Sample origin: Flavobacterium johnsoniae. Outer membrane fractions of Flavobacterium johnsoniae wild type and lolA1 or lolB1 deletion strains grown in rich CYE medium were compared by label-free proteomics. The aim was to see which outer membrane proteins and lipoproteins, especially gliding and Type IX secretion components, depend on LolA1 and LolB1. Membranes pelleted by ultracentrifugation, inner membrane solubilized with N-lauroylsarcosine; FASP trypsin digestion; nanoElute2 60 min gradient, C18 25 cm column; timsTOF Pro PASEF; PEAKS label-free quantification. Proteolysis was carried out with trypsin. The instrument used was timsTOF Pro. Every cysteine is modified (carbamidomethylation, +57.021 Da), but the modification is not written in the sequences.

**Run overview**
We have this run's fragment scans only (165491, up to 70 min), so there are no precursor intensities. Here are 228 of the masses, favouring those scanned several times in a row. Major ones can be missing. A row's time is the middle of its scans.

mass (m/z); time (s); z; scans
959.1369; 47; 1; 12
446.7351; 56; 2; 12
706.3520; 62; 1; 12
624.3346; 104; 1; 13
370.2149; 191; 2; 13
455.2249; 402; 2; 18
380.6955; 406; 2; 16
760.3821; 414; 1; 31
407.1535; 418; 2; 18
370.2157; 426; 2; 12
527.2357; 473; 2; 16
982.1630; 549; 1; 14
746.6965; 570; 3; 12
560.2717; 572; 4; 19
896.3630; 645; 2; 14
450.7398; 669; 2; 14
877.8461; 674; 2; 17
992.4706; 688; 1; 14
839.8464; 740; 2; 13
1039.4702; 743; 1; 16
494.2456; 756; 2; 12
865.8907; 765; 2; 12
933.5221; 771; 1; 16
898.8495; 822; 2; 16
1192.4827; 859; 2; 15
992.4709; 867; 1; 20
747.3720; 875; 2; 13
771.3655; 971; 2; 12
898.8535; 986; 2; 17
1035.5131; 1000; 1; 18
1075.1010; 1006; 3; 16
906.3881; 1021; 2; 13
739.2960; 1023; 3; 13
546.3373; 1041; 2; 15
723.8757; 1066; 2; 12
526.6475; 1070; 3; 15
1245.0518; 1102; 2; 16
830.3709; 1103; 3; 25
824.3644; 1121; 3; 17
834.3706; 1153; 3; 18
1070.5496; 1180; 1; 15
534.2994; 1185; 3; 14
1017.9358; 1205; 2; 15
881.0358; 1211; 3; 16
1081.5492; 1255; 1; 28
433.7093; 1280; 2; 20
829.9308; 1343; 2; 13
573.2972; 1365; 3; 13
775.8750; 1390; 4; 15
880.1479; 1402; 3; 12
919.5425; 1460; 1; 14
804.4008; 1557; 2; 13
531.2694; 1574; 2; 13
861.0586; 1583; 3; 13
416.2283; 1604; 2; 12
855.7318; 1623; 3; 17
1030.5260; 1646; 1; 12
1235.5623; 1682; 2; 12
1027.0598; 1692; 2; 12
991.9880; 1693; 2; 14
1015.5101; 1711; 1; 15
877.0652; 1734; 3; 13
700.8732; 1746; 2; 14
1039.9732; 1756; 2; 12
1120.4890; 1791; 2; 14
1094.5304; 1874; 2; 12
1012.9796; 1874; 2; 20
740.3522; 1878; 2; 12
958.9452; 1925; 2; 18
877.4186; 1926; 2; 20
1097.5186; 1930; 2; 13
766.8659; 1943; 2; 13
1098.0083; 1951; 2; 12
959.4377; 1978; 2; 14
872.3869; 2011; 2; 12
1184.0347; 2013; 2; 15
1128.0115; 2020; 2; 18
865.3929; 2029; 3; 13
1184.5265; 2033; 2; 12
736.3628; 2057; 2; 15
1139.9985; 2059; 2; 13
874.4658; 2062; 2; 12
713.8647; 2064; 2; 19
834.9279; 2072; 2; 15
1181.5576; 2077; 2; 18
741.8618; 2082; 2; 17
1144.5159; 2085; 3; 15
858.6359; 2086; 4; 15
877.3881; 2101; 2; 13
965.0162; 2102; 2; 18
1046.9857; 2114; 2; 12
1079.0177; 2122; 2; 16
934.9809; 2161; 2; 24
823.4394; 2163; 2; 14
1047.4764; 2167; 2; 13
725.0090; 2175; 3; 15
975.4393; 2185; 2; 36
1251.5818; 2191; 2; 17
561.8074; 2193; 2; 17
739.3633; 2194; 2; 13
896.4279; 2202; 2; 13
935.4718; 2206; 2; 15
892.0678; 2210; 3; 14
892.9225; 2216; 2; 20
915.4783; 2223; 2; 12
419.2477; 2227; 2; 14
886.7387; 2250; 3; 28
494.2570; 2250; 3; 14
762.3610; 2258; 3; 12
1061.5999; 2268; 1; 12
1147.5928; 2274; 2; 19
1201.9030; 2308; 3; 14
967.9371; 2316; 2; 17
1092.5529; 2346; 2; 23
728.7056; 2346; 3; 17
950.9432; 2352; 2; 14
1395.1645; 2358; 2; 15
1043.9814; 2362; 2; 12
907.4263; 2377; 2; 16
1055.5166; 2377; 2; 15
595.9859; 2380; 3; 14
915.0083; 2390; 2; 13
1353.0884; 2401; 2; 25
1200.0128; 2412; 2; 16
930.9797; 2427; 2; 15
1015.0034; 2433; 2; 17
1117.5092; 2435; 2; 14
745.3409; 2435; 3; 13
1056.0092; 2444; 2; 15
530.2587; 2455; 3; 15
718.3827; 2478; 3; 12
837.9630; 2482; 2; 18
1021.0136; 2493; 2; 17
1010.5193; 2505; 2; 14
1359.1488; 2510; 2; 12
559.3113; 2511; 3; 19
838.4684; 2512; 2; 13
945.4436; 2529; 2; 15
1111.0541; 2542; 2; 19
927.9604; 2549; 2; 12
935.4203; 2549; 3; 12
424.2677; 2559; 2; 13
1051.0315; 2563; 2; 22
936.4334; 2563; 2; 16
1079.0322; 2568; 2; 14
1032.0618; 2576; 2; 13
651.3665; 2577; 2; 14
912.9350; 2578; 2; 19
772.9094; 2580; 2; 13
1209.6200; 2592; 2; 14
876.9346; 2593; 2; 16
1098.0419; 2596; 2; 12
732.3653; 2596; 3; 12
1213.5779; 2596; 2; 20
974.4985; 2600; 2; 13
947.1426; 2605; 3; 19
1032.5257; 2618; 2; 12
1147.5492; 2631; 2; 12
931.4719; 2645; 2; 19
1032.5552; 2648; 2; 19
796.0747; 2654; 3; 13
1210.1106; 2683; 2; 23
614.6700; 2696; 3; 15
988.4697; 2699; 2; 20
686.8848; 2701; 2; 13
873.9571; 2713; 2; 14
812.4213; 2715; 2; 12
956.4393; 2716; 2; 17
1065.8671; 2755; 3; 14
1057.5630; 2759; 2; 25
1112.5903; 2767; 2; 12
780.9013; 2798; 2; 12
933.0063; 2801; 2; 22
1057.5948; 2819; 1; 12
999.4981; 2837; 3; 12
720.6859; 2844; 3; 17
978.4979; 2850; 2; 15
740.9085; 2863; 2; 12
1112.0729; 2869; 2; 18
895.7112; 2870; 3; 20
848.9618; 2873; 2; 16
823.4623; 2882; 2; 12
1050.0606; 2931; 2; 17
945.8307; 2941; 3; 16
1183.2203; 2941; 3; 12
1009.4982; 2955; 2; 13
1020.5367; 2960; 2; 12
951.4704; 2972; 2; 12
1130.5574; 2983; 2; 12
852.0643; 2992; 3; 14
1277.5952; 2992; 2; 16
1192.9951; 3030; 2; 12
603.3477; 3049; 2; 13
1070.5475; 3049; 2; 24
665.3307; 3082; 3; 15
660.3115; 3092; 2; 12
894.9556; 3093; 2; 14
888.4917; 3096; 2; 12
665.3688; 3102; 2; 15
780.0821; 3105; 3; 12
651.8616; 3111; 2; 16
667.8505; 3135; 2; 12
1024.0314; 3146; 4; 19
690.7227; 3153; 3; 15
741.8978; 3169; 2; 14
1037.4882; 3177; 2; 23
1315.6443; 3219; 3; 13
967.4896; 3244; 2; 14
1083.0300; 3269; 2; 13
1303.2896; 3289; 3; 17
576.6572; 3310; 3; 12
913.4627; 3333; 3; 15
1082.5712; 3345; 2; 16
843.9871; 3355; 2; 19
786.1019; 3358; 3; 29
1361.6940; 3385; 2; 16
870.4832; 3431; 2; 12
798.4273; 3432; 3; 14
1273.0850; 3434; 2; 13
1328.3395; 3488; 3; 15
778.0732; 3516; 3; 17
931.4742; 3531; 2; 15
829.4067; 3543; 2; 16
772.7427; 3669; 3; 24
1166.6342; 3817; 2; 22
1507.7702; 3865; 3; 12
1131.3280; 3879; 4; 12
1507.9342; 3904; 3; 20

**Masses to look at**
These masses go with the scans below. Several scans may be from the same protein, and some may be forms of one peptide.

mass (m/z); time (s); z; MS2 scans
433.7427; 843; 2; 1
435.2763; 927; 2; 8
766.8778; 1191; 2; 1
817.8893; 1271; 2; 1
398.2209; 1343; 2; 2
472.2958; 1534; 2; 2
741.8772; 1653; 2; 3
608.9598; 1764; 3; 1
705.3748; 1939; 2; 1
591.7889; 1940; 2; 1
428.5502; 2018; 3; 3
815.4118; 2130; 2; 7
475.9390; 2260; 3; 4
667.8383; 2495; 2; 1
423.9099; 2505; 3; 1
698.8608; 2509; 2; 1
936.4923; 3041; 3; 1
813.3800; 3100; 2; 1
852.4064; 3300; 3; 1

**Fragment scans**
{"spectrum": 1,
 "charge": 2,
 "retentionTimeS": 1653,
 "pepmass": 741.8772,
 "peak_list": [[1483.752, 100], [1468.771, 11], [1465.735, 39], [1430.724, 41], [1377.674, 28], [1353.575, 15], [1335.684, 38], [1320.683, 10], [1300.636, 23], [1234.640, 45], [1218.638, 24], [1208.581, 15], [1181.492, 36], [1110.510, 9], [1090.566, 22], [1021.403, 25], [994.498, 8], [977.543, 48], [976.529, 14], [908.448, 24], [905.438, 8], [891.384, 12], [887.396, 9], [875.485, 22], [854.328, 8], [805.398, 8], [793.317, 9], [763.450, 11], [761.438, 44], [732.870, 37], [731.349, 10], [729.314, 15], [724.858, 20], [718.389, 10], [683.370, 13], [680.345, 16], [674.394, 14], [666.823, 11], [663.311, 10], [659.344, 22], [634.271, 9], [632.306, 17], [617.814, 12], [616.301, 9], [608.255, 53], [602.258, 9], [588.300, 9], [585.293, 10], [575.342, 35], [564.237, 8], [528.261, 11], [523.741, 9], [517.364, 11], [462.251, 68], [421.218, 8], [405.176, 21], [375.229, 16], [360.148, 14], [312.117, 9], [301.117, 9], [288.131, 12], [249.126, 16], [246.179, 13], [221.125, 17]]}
Peak labels:
ion	m/z
y2	246.179
y3	375.229
y4	462.251
y5	575.342
y7	761.438
y8	875.485
y9	976.529
y10	1090.566
y12	1234.640
y12(2+)	617.814
y13	1335.684
b2	249.126
y13-H2O(2+)	659.344
b3-H2O	288.131
b9-NH3	891.384
a2	221.125
p-H2O(2+)	732.870
Candidate: FTGSNTNSVISEVK (prob. 99%)

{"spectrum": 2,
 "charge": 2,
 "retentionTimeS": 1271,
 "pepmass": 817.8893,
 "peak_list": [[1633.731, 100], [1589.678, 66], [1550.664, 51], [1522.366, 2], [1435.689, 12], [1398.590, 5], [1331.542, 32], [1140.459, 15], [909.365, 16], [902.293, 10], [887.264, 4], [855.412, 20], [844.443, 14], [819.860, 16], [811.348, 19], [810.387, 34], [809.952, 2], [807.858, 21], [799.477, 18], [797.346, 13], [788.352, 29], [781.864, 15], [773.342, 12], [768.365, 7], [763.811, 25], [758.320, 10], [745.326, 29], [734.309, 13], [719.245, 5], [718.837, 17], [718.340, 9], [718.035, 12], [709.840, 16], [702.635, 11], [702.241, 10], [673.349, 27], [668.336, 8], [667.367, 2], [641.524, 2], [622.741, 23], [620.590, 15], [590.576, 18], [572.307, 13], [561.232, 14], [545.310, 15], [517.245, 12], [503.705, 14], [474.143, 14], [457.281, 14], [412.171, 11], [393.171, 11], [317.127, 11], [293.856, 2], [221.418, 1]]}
Peak labels: nothing assigned
Candidate: unknown

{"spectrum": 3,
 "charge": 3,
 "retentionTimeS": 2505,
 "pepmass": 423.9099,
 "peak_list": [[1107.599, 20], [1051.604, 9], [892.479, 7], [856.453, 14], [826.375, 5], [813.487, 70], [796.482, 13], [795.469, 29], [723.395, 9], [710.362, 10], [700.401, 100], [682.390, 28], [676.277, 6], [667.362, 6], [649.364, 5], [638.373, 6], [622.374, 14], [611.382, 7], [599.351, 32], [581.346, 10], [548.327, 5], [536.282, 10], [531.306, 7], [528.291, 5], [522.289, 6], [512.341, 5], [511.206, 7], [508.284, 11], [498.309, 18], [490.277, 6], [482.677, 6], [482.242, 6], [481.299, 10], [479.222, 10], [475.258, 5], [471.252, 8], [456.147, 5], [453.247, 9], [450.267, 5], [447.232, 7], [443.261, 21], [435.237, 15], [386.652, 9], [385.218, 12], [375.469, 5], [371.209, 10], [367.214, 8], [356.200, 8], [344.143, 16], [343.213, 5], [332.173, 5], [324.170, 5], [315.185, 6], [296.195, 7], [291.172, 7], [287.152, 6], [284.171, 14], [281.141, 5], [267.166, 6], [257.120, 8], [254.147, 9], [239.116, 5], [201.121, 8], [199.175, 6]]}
Peak labels:
ion	m/z
y2	284.171
y3	385.218
y4	498.309
y5	599.351
y6	700.401
y7	813.487
b3	344.143
y3-H2O	367.214
y5-H2O	581.346
y5-H2O(2+)	291.172
y6-H2O	682.390
y7-H2O	795.469
a2	201.121
int(TH)	239.116
int(TITH)	453.247
Candidate: DIDILTTITHK (prob. 99%)

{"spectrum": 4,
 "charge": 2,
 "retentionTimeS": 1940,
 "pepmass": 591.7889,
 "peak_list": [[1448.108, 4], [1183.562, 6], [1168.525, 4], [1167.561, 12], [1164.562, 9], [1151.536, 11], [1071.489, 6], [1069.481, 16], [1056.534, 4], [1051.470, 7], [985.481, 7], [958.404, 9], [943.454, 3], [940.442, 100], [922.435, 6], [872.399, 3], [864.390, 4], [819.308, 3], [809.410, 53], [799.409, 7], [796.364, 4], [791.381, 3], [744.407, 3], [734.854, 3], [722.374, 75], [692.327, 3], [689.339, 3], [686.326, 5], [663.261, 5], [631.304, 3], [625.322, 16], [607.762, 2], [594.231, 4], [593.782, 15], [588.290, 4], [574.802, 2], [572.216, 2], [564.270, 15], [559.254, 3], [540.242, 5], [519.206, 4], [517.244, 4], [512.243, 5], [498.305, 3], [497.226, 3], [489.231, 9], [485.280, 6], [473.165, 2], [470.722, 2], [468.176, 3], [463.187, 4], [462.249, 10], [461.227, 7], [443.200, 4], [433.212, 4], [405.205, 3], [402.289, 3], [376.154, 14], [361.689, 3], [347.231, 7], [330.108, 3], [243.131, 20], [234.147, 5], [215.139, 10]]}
Peak labels:
ion	m/z
y2	234.147
y3	347.231
y4	462.249
y5	625.322
y6	722.374
y6(2+)	361.689
y7	809.410
y7(2+)	405.205
y8	940.442
y8(2+)	470.722
y9	1069.481
b2	243.131
y7-H2O	791.381
y8-H2O	922.435
y9-H2O	1051.470
b4-H2O	443.200
b5-H2O	540.242
a2	215.139
int(PYDL)	489.231
Candidate: LEMSPYDLSK (prob. 99%)

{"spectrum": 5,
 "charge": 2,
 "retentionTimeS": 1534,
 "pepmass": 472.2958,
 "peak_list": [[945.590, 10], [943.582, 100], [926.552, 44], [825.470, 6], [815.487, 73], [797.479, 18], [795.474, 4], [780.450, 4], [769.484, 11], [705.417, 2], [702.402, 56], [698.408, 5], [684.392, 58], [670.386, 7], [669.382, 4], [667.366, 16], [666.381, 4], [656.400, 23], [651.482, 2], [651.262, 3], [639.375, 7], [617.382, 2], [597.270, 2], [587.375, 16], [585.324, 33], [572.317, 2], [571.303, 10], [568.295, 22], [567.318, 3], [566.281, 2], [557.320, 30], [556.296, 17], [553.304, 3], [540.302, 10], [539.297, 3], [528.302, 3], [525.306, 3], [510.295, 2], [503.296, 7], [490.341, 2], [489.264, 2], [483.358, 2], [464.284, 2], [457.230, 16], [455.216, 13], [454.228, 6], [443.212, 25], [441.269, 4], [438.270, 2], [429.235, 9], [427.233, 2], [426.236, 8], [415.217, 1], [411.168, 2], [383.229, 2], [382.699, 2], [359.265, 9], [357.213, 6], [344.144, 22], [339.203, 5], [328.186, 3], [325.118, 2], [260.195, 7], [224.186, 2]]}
Peak labels:
ion	m/z
y2	260.195
y3	359.265
y5	587.375
y6	702.402
y7	815.487
b3	357.213
b5	585.324
b6	684.392
b7	797.479
b3-H2O	339.203
b4-H2O	454.228
b4-NH3	455.216
b5-H2O	567.318
b5-NH3	568.295
b6-H2O	666.381
b6-NH3	667.366
b7-NH3	780.450
a6	656.400
a7	769.484
p	943.582
int(DIV)	328.186
int(LDD)	344.144
int(DIVI)	441.269
int(DDIV)	443.212
int(LDDI)	457.230
Candidate: KLDDIVIK (prob. 99%)

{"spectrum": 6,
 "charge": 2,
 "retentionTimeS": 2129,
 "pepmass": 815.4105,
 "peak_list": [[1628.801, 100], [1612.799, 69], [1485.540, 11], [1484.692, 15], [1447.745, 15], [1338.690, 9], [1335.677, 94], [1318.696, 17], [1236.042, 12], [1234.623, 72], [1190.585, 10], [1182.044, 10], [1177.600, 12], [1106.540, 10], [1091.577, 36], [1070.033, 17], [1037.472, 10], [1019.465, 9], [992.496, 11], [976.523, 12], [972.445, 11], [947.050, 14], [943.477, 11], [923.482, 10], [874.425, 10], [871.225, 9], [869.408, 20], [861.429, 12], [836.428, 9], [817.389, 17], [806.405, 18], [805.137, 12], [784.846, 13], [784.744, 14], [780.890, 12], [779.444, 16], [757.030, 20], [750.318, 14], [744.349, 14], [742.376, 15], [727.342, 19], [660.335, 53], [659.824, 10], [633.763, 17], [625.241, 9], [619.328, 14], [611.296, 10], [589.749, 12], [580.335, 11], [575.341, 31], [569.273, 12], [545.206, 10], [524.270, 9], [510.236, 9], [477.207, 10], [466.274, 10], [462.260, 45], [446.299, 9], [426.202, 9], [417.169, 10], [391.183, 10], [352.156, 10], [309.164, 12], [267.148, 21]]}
Relative to scan 1, this peptide measures about 147.07 Da heavier. Recurring here: scan 1's y4, y5, y9, y12 and y13.
Peak labels:
ion	m/z
y4	462.260
y5	575.341
y9	976.523
y11	1177.600
y12	1234.623
y13	1335.677
y13-NH3(2+)	659.824
b10-H2O	1037.472
a2	267.148
p-H2O(2+)	806.405
int(SNTN)	417.169
Candidate: FFTGSNTNSVISEVK (prob. 90%)

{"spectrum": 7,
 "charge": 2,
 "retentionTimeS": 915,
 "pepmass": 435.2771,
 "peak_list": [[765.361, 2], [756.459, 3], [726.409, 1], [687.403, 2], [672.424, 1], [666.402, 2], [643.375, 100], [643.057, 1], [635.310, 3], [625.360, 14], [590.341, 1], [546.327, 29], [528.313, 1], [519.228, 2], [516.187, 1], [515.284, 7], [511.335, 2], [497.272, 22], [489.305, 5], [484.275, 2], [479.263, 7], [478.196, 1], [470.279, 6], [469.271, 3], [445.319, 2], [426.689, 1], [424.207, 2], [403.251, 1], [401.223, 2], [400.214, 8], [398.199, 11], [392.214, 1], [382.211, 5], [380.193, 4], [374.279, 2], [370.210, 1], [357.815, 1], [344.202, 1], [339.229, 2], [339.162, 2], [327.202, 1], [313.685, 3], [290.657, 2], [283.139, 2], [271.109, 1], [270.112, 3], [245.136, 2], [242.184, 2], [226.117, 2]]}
Peak labels:
ion	m/z
y3	374.279
y4	489.305
y5	546.327
y6	643.375
y7	756.459
y5-H2O	528.313
y6-H2O	625.360
y6-NH3(2+)	313.685
int(PGD)	270.112
int(PGDKV)	497.272
Candidate: LLPGDKVK (prob. 99%)

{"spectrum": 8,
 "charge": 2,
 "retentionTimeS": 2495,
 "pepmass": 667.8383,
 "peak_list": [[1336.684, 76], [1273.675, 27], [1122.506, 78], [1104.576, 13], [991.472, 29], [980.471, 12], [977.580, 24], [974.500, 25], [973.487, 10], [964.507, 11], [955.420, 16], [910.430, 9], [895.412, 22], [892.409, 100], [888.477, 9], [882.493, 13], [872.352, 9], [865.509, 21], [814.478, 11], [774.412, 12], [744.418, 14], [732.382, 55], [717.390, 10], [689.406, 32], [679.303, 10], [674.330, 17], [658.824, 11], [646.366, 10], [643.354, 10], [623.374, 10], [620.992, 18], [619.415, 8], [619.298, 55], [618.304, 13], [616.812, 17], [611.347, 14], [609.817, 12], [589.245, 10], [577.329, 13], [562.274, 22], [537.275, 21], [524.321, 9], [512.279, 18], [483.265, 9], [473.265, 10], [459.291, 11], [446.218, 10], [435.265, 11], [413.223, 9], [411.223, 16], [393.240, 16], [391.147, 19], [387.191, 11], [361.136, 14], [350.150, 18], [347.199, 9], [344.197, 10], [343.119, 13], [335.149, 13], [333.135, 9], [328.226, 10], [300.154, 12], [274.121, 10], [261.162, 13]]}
Peak labels:
ion	m/z
y2	335.149
y4	562.274
y5	619.298
y6	732.382
y7	892.409
y8	991.472
y9	1122.506
y10(2+)	618.304
b3	344.197
p-H2O(2+)	658.824
int(MVC)	391.147
Candidate: VLMVCLGNICR (prob. 99%)

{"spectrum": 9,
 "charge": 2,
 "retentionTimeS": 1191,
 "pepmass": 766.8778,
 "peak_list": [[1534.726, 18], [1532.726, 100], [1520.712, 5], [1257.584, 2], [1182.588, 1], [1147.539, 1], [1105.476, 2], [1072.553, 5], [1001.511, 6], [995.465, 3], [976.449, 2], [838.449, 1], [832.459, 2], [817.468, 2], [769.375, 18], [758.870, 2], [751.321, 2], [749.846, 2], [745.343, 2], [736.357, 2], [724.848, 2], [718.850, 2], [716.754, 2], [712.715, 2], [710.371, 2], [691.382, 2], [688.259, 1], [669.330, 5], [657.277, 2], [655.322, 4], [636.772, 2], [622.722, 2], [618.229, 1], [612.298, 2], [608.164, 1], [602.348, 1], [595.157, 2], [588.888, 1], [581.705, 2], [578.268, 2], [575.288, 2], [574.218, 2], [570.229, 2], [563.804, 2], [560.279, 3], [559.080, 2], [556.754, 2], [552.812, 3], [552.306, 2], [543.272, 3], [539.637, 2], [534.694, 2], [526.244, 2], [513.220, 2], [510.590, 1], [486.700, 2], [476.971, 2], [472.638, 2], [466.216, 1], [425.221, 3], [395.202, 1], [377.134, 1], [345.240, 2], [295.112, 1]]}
Peak labels:
ion	m/z
y3	425.221
y11	1257.584
b6	691.382
b5-H2O	560.279
p	1532.726
Candidate: KFNTSISTNDSYR (prob. 90%)

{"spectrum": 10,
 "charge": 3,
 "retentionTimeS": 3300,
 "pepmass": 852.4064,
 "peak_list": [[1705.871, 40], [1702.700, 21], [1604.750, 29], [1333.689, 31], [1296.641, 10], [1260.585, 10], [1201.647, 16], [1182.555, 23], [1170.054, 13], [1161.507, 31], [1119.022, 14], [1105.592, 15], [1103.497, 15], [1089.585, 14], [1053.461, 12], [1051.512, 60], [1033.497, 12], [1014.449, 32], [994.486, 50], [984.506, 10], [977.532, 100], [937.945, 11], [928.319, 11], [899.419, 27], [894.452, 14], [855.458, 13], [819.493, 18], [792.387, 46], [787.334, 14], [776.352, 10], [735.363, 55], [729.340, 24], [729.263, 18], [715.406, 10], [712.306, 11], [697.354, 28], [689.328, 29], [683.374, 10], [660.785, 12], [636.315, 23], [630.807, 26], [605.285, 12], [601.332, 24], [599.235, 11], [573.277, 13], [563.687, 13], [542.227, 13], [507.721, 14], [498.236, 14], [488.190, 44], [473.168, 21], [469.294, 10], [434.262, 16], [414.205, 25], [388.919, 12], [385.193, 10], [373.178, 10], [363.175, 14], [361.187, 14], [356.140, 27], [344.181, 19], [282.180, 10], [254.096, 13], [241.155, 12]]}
Peak labels:
ion	m/z
y5	636.315
y6	735.363
y7	792.387
y9	994.486
y10	1051.512
y11	1182.555
b4	414.205
b8	899.419
b9	1014.449
b10	1161.507
b11	1260.585
y10-H2O	1033.497
y13-NH3(2+)	689.328
Candidate: NAVEEDQIDFVIMGTTGVSDWTK (prob. 90%)

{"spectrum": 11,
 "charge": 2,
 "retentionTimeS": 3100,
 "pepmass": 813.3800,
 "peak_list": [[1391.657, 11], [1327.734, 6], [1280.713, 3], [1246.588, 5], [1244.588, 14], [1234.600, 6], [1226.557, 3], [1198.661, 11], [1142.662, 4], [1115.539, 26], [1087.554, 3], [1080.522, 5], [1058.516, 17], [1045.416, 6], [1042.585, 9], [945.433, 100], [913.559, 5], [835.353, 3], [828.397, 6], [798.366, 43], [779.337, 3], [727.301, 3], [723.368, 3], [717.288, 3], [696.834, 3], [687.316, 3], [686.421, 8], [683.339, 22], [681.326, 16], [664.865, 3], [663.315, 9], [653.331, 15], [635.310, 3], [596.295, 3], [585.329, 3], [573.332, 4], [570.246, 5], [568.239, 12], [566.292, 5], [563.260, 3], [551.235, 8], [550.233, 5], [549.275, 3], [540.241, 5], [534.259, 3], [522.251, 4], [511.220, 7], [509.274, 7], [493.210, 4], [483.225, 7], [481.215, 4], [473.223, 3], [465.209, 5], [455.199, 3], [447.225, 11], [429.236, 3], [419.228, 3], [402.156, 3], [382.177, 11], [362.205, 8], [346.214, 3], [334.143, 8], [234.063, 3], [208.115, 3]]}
Peak labels:
ion	m/z
y3	362.205
y4	509.274
y6	683.339
y7	798.366
y8	945.433
y8(2+)	473.223
y9	1058.516
y10	1115.539
y11	1244.588
y12	1391.657
b3	382.177
b4	511.220
b5	568.239
b6	681.326
b7	828.397
b4-H2O	493.210
b5-H2O	550.233
b6-H2O	663.315
a4	483.225
a6	653.331
int(FEG)	334.143
int(FEGI)	447.225
Candidate: SFFEGIFDSSFSQK (prob. 99%)

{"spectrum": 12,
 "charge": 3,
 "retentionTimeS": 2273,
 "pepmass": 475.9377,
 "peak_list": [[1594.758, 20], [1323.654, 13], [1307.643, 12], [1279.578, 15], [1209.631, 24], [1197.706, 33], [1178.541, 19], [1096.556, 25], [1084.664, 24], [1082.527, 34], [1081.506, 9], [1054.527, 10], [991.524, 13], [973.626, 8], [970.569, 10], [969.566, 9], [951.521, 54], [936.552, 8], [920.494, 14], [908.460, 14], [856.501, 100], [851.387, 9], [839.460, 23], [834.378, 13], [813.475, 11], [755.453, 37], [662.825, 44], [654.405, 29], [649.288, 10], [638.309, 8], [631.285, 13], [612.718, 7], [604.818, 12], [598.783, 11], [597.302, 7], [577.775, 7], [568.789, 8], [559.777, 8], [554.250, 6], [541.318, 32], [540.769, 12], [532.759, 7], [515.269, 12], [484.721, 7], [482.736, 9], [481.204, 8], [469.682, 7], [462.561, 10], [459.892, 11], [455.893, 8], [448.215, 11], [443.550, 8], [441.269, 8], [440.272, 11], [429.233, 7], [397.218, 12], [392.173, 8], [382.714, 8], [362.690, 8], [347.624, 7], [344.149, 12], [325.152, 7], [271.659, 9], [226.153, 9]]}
Relative to scan 3, the neutral mass is about 156.08 Da heavier. The peaks in common include that scan's b3. Moved by the same mass: scan 3's y4 to 654.405 (y5 here), y6 to 856.501 (y7 here), y7 to 969.566 (y8 here).
Peak labels:
ion	m/z
y3	440.272
y4	541.318
y5	654.405
y6	755.453
y7	856.501
y8	969.566
y10	1197.706
b3	344.149
y7-NH3	839.460
y8 M+1	970.569
Candidate: DIDILTTITHKR (prob. 99%)

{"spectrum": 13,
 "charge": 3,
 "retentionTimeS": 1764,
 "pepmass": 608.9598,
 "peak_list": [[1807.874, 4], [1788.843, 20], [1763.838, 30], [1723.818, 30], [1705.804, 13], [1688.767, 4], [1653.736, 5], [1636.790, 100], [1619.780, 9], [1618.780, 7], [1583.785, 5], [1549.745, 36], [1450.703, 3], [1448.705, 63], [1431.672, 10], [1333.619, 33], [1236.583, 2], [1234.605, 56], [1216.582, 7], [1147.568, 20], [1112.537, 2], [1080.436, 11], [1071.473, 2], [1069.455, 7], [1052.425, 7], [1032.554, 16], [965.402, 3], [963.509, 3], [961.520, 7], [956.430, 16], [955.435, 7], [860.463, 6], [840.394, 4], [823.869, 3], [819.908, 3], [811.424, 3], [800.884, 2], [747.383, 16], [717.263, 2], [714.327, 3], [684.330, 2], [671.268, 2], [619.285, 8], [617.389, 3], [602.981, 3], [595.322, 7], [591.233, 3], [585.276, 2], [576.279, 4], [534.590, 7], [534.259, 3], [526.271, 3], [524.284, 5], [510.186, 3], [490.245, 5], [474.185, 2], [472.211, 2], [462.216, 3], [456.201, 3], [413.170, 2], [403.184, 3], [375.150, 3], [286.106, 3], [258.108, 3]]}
Peak labels:
ion	m/z
y3	490.245
y4	619.285
y5	747.383
y6	860.463
y7	961.520
y8	1032.554
y9	1147.568
y10	1234.605
y12	1448.705
y13	1549.745
y14	1636.790
y15	1723.818
b10	965.402
y10-H2O	1216.582
y12-NH3	1431.672
y14-H2O	1618.780
y14-NH3	1619.780
y15-H2O	1705.804
b3-H2O	258.108
b5-H2O	474.185
int(SDAT)	375.150
int(STDV)	403.184
Candidate: TSSTDVSDATIKEWER (prob. 99%)

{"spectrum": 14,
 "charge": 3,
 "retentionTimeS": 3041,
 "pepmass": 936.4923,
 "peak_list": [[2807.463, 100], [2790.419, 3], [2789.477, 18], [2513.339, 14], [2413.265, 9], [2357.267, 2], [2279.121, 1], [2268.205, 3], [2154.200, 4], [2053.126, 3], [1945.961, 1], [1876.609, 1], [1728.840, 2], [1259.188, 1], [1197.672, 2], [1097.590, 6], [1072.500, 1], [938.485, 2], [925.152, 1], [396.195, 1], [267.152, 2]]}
Peak labels:
ion	m/z
y10	1097.590
y19	2053.126
y20	2154.200
y21	2268.205
y24	2513.339
b3	396.195
a2	267.152
p	2807.463
Candidate: FFTGSNTNSVISEVKVPVLCVPVDAK (prob. 60%)

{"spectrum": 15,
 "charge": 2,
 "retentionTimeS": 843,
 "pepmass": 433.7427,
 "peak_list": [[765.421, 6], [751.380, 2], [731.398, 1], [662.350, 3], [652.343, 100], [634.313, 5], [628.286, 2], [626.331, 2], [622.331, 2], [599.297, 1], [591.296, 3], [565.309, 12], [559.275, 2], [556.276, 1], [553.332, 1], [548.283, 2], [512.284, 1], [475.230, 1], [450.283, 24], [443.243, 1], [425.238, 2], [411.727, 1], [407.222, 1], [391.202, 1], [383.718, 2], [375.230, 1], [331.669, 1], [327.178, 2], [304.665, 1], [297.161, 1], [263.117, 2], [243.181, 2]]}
Peak labels:
ion	m/z
y3	450.283
y4	565.309
y5	652.343
y6	765.421
y4-NH3	548.283
Candidate: TLSDFKR (prob. 99%)

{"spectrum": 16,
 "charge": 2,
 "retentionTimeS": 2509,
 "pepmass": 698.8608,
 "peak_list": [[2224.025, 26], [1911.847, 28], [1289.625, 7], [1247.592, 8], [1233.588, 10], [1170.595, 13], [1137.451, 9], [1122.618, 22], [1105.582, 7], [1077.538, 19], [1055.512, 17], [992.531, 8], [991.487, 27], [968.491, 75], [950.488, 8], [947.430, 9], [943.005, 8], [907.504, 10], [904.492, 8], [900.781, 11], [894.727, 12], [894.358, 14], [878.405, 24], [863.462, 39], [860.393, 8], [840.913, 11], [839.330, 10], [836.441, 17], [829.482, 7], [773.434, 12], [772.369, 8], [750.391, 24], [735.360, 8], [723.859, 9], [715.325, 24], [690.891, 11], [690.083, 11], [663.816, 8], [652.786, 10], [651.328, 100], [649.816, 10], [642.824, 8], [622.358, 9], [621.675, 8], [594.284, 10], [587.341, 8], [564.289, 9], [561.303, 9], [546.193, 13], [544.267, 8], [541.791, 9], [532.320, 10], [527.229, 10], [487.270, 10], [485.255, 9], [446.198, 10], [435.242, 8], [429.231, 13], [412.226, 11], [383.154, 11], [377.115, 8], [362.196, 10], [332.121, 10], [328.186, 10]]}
Peak labels:
ion	m/z
y4	546.193
y6	772.369
y8	968.491
b4	429.231
y8-CH4SO	904.492
y8-H2O	950.488
Candidate: EVSIPVLIM[Oxidation]HEN (prob. 90%)

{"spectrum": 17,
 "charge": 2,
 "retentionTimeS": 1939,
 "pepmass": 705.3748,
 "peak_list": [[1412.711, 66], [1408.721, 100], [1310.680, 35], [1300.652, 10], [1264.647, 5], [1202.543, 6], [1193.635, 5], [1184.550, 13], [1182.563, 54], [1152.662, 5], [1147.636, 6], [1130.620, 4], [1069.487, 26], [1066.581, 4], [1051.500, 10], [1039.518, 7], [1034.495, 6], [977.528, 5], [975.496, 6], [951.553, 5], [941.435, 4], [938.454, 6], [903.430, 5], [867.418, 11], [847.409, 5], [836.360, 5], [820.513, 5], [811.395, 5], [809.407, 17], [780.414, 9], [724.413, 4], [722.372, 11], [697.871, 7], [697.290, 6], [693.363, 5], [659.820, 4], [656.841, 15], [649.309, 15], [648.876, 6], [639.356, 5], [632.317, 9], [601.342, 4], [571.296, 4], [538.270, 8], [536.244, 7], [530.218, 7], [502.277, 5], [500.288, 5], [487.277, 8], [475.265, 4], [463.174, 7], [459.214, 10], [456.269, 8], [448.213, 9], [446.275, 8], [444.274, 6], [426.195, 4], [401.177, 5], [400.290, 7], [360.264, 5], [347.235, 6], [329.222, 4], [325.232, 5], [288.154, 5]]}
Against scan 4, the neutral mass is about 227.17 Da heavier. Recurring here: that scan's y3, y6, y7 and y9.
Peak labels:
ion	m/z
y3	347.235
y6	722.372
y7	809.407
y9	1069.487
y10	1182.563
y11	1310.680
b5	601.342
b11(2+)	632.317
y3-H2O	329.222
Candidate: VKLEMSPYDLSK (prob. 99%)

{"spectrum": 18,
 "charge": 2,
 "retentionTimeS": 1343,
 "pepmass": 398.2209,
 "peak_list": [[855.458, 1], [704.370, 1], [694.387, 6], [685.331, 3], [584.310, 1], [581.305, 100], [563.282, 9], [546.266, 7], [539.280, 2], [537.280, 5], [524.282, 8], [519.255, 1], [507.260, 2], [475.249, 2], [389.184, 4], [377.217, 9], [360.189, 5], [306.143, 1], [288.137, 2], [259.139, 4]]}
Peak labels:
ion	m/z
y3	377.217
y4	524.282
y5	581.305
y6	694.387
y2-NH3	259.139
y3-NH3	360.189
y4-NH3	507.260
int(GFT-H2O)	288.137
int(GFT)	306.143
Candidate: TIGFTTR (prob. 99%)

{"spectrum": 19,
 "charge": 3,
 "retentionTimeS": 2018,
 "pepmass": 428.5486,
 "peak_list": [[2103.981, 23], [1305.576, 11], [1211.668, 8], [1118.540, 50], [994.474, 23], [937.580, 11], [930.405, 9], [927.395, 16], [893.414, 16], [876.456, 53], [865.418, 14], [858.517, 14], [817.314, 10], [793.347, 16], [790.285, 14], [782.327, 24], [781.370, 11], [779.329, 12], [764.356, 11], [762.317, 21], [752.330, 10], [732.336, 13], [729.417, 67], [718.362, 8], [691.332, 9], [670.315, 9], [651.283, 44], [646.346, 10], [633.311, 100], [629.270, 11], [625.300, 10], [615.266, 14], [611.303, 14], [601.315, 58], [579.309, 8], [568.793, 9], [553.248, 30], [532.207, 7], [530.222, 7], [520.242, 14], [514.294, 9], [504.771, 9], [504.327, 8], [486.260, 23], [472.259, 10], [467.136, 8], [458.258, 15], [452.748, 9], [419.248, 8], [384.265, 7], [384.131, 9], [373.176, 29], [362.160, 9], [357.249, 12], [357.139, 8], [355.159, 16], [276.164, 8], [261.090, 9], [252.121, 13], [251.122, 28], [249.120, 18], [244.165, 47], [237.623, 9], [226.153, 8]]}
Peak labels:
ion	m/z
y2	244.165
y3	357.249
y5	601.315
y6	729.417
y9(2+)	568.793
b7	927.395
y2-H2O	226.153
y9-H2O	1118.540
a2	249.120
int(KDEI)	486.260
int(FKDE)	520.242
Candidate: FEMFKDEIPK (prob. 99%)

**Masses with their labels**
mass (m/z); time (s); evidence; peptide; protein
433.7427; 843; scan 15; TLSDFKR; Sporulation domain protein (A5FJF0)
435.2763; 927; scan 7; LLPGDKVK; infA
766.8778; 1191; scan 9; KFNTSISTNDSYR; Sporulation domain protein (A5FJF0)
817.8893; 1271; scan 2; not assigned; -
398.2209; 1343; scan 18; TIGFTTR; UspA domain protein (A5FGE1)
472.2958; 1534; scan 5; KLDDIVIK; UspA domain protein (A5FGE1)
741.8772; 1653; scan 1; FTGSNTNSVISEVK; UspA domain protein (A5FGE1)
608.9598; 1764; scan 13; TSSTDVSDATIKEWER; UspA domain protein (A5FGE1)
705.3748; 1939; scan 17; VKLEMSPYDLSK; infA
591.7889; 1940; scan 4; LEMSPYDLSK; infA
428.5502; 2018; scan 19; FEMFKDEIPK; UspA domain protein (A5FGE1)
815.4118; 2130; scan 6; FFTGSNTNSVISEVK; UspA domain protein (A5FGE1)
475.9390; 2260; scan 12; DIDILTTITHKR; UspA domain protein (A5FGE1)
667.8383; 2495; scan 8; VLMVCLGNICR; protein-tyrosine-phosphatase (A0A1M5JQ02)
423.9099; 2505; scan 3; DIDILTTITHK; UspA domain protein (A5FGE1)
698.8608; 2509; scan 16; EVSIPVLIM[Oxidation]HEN; UspA domain protein (A5FGE1)
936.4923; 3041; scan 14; FFTGSNTNSVISEVKVPVLCVPVDAK (uncertain); UspA domain protein (A5FGE1), if the peptide is right
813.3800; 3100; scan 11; SFFEGIFDSSFSQK; UspA domain protein (A5FGE1)
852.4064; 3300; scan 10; NAVEEDQIDFVIMGTTGVSDWTK; UspA domain protein (A5FGE1)

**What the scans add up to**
- Scans 1, 3, 5, 6, 10, 11, 12, 13, 16, 18 and 19: 11 peptides of UspA domain protein (Fjoh_2708, A5FGE1). These scans cover residues 64-73, 82-89, 103-140, 157-163, 193-208, 237-262 and 266-277 of its 277 residues. Scan 14 may belong here too.
- Scans 4, 7 and 17: 3 peptides of Translation initiation factor IF-1 (infA, A5FN00). These scans cover residues 47-64 of its 71 residues.
- Scans 9 and 15: 2 peptides of Sporulation domain protein (Fjoh_1633, A5FJF0). These scans cover residues 47-59 and 73-79 of its 129 residues.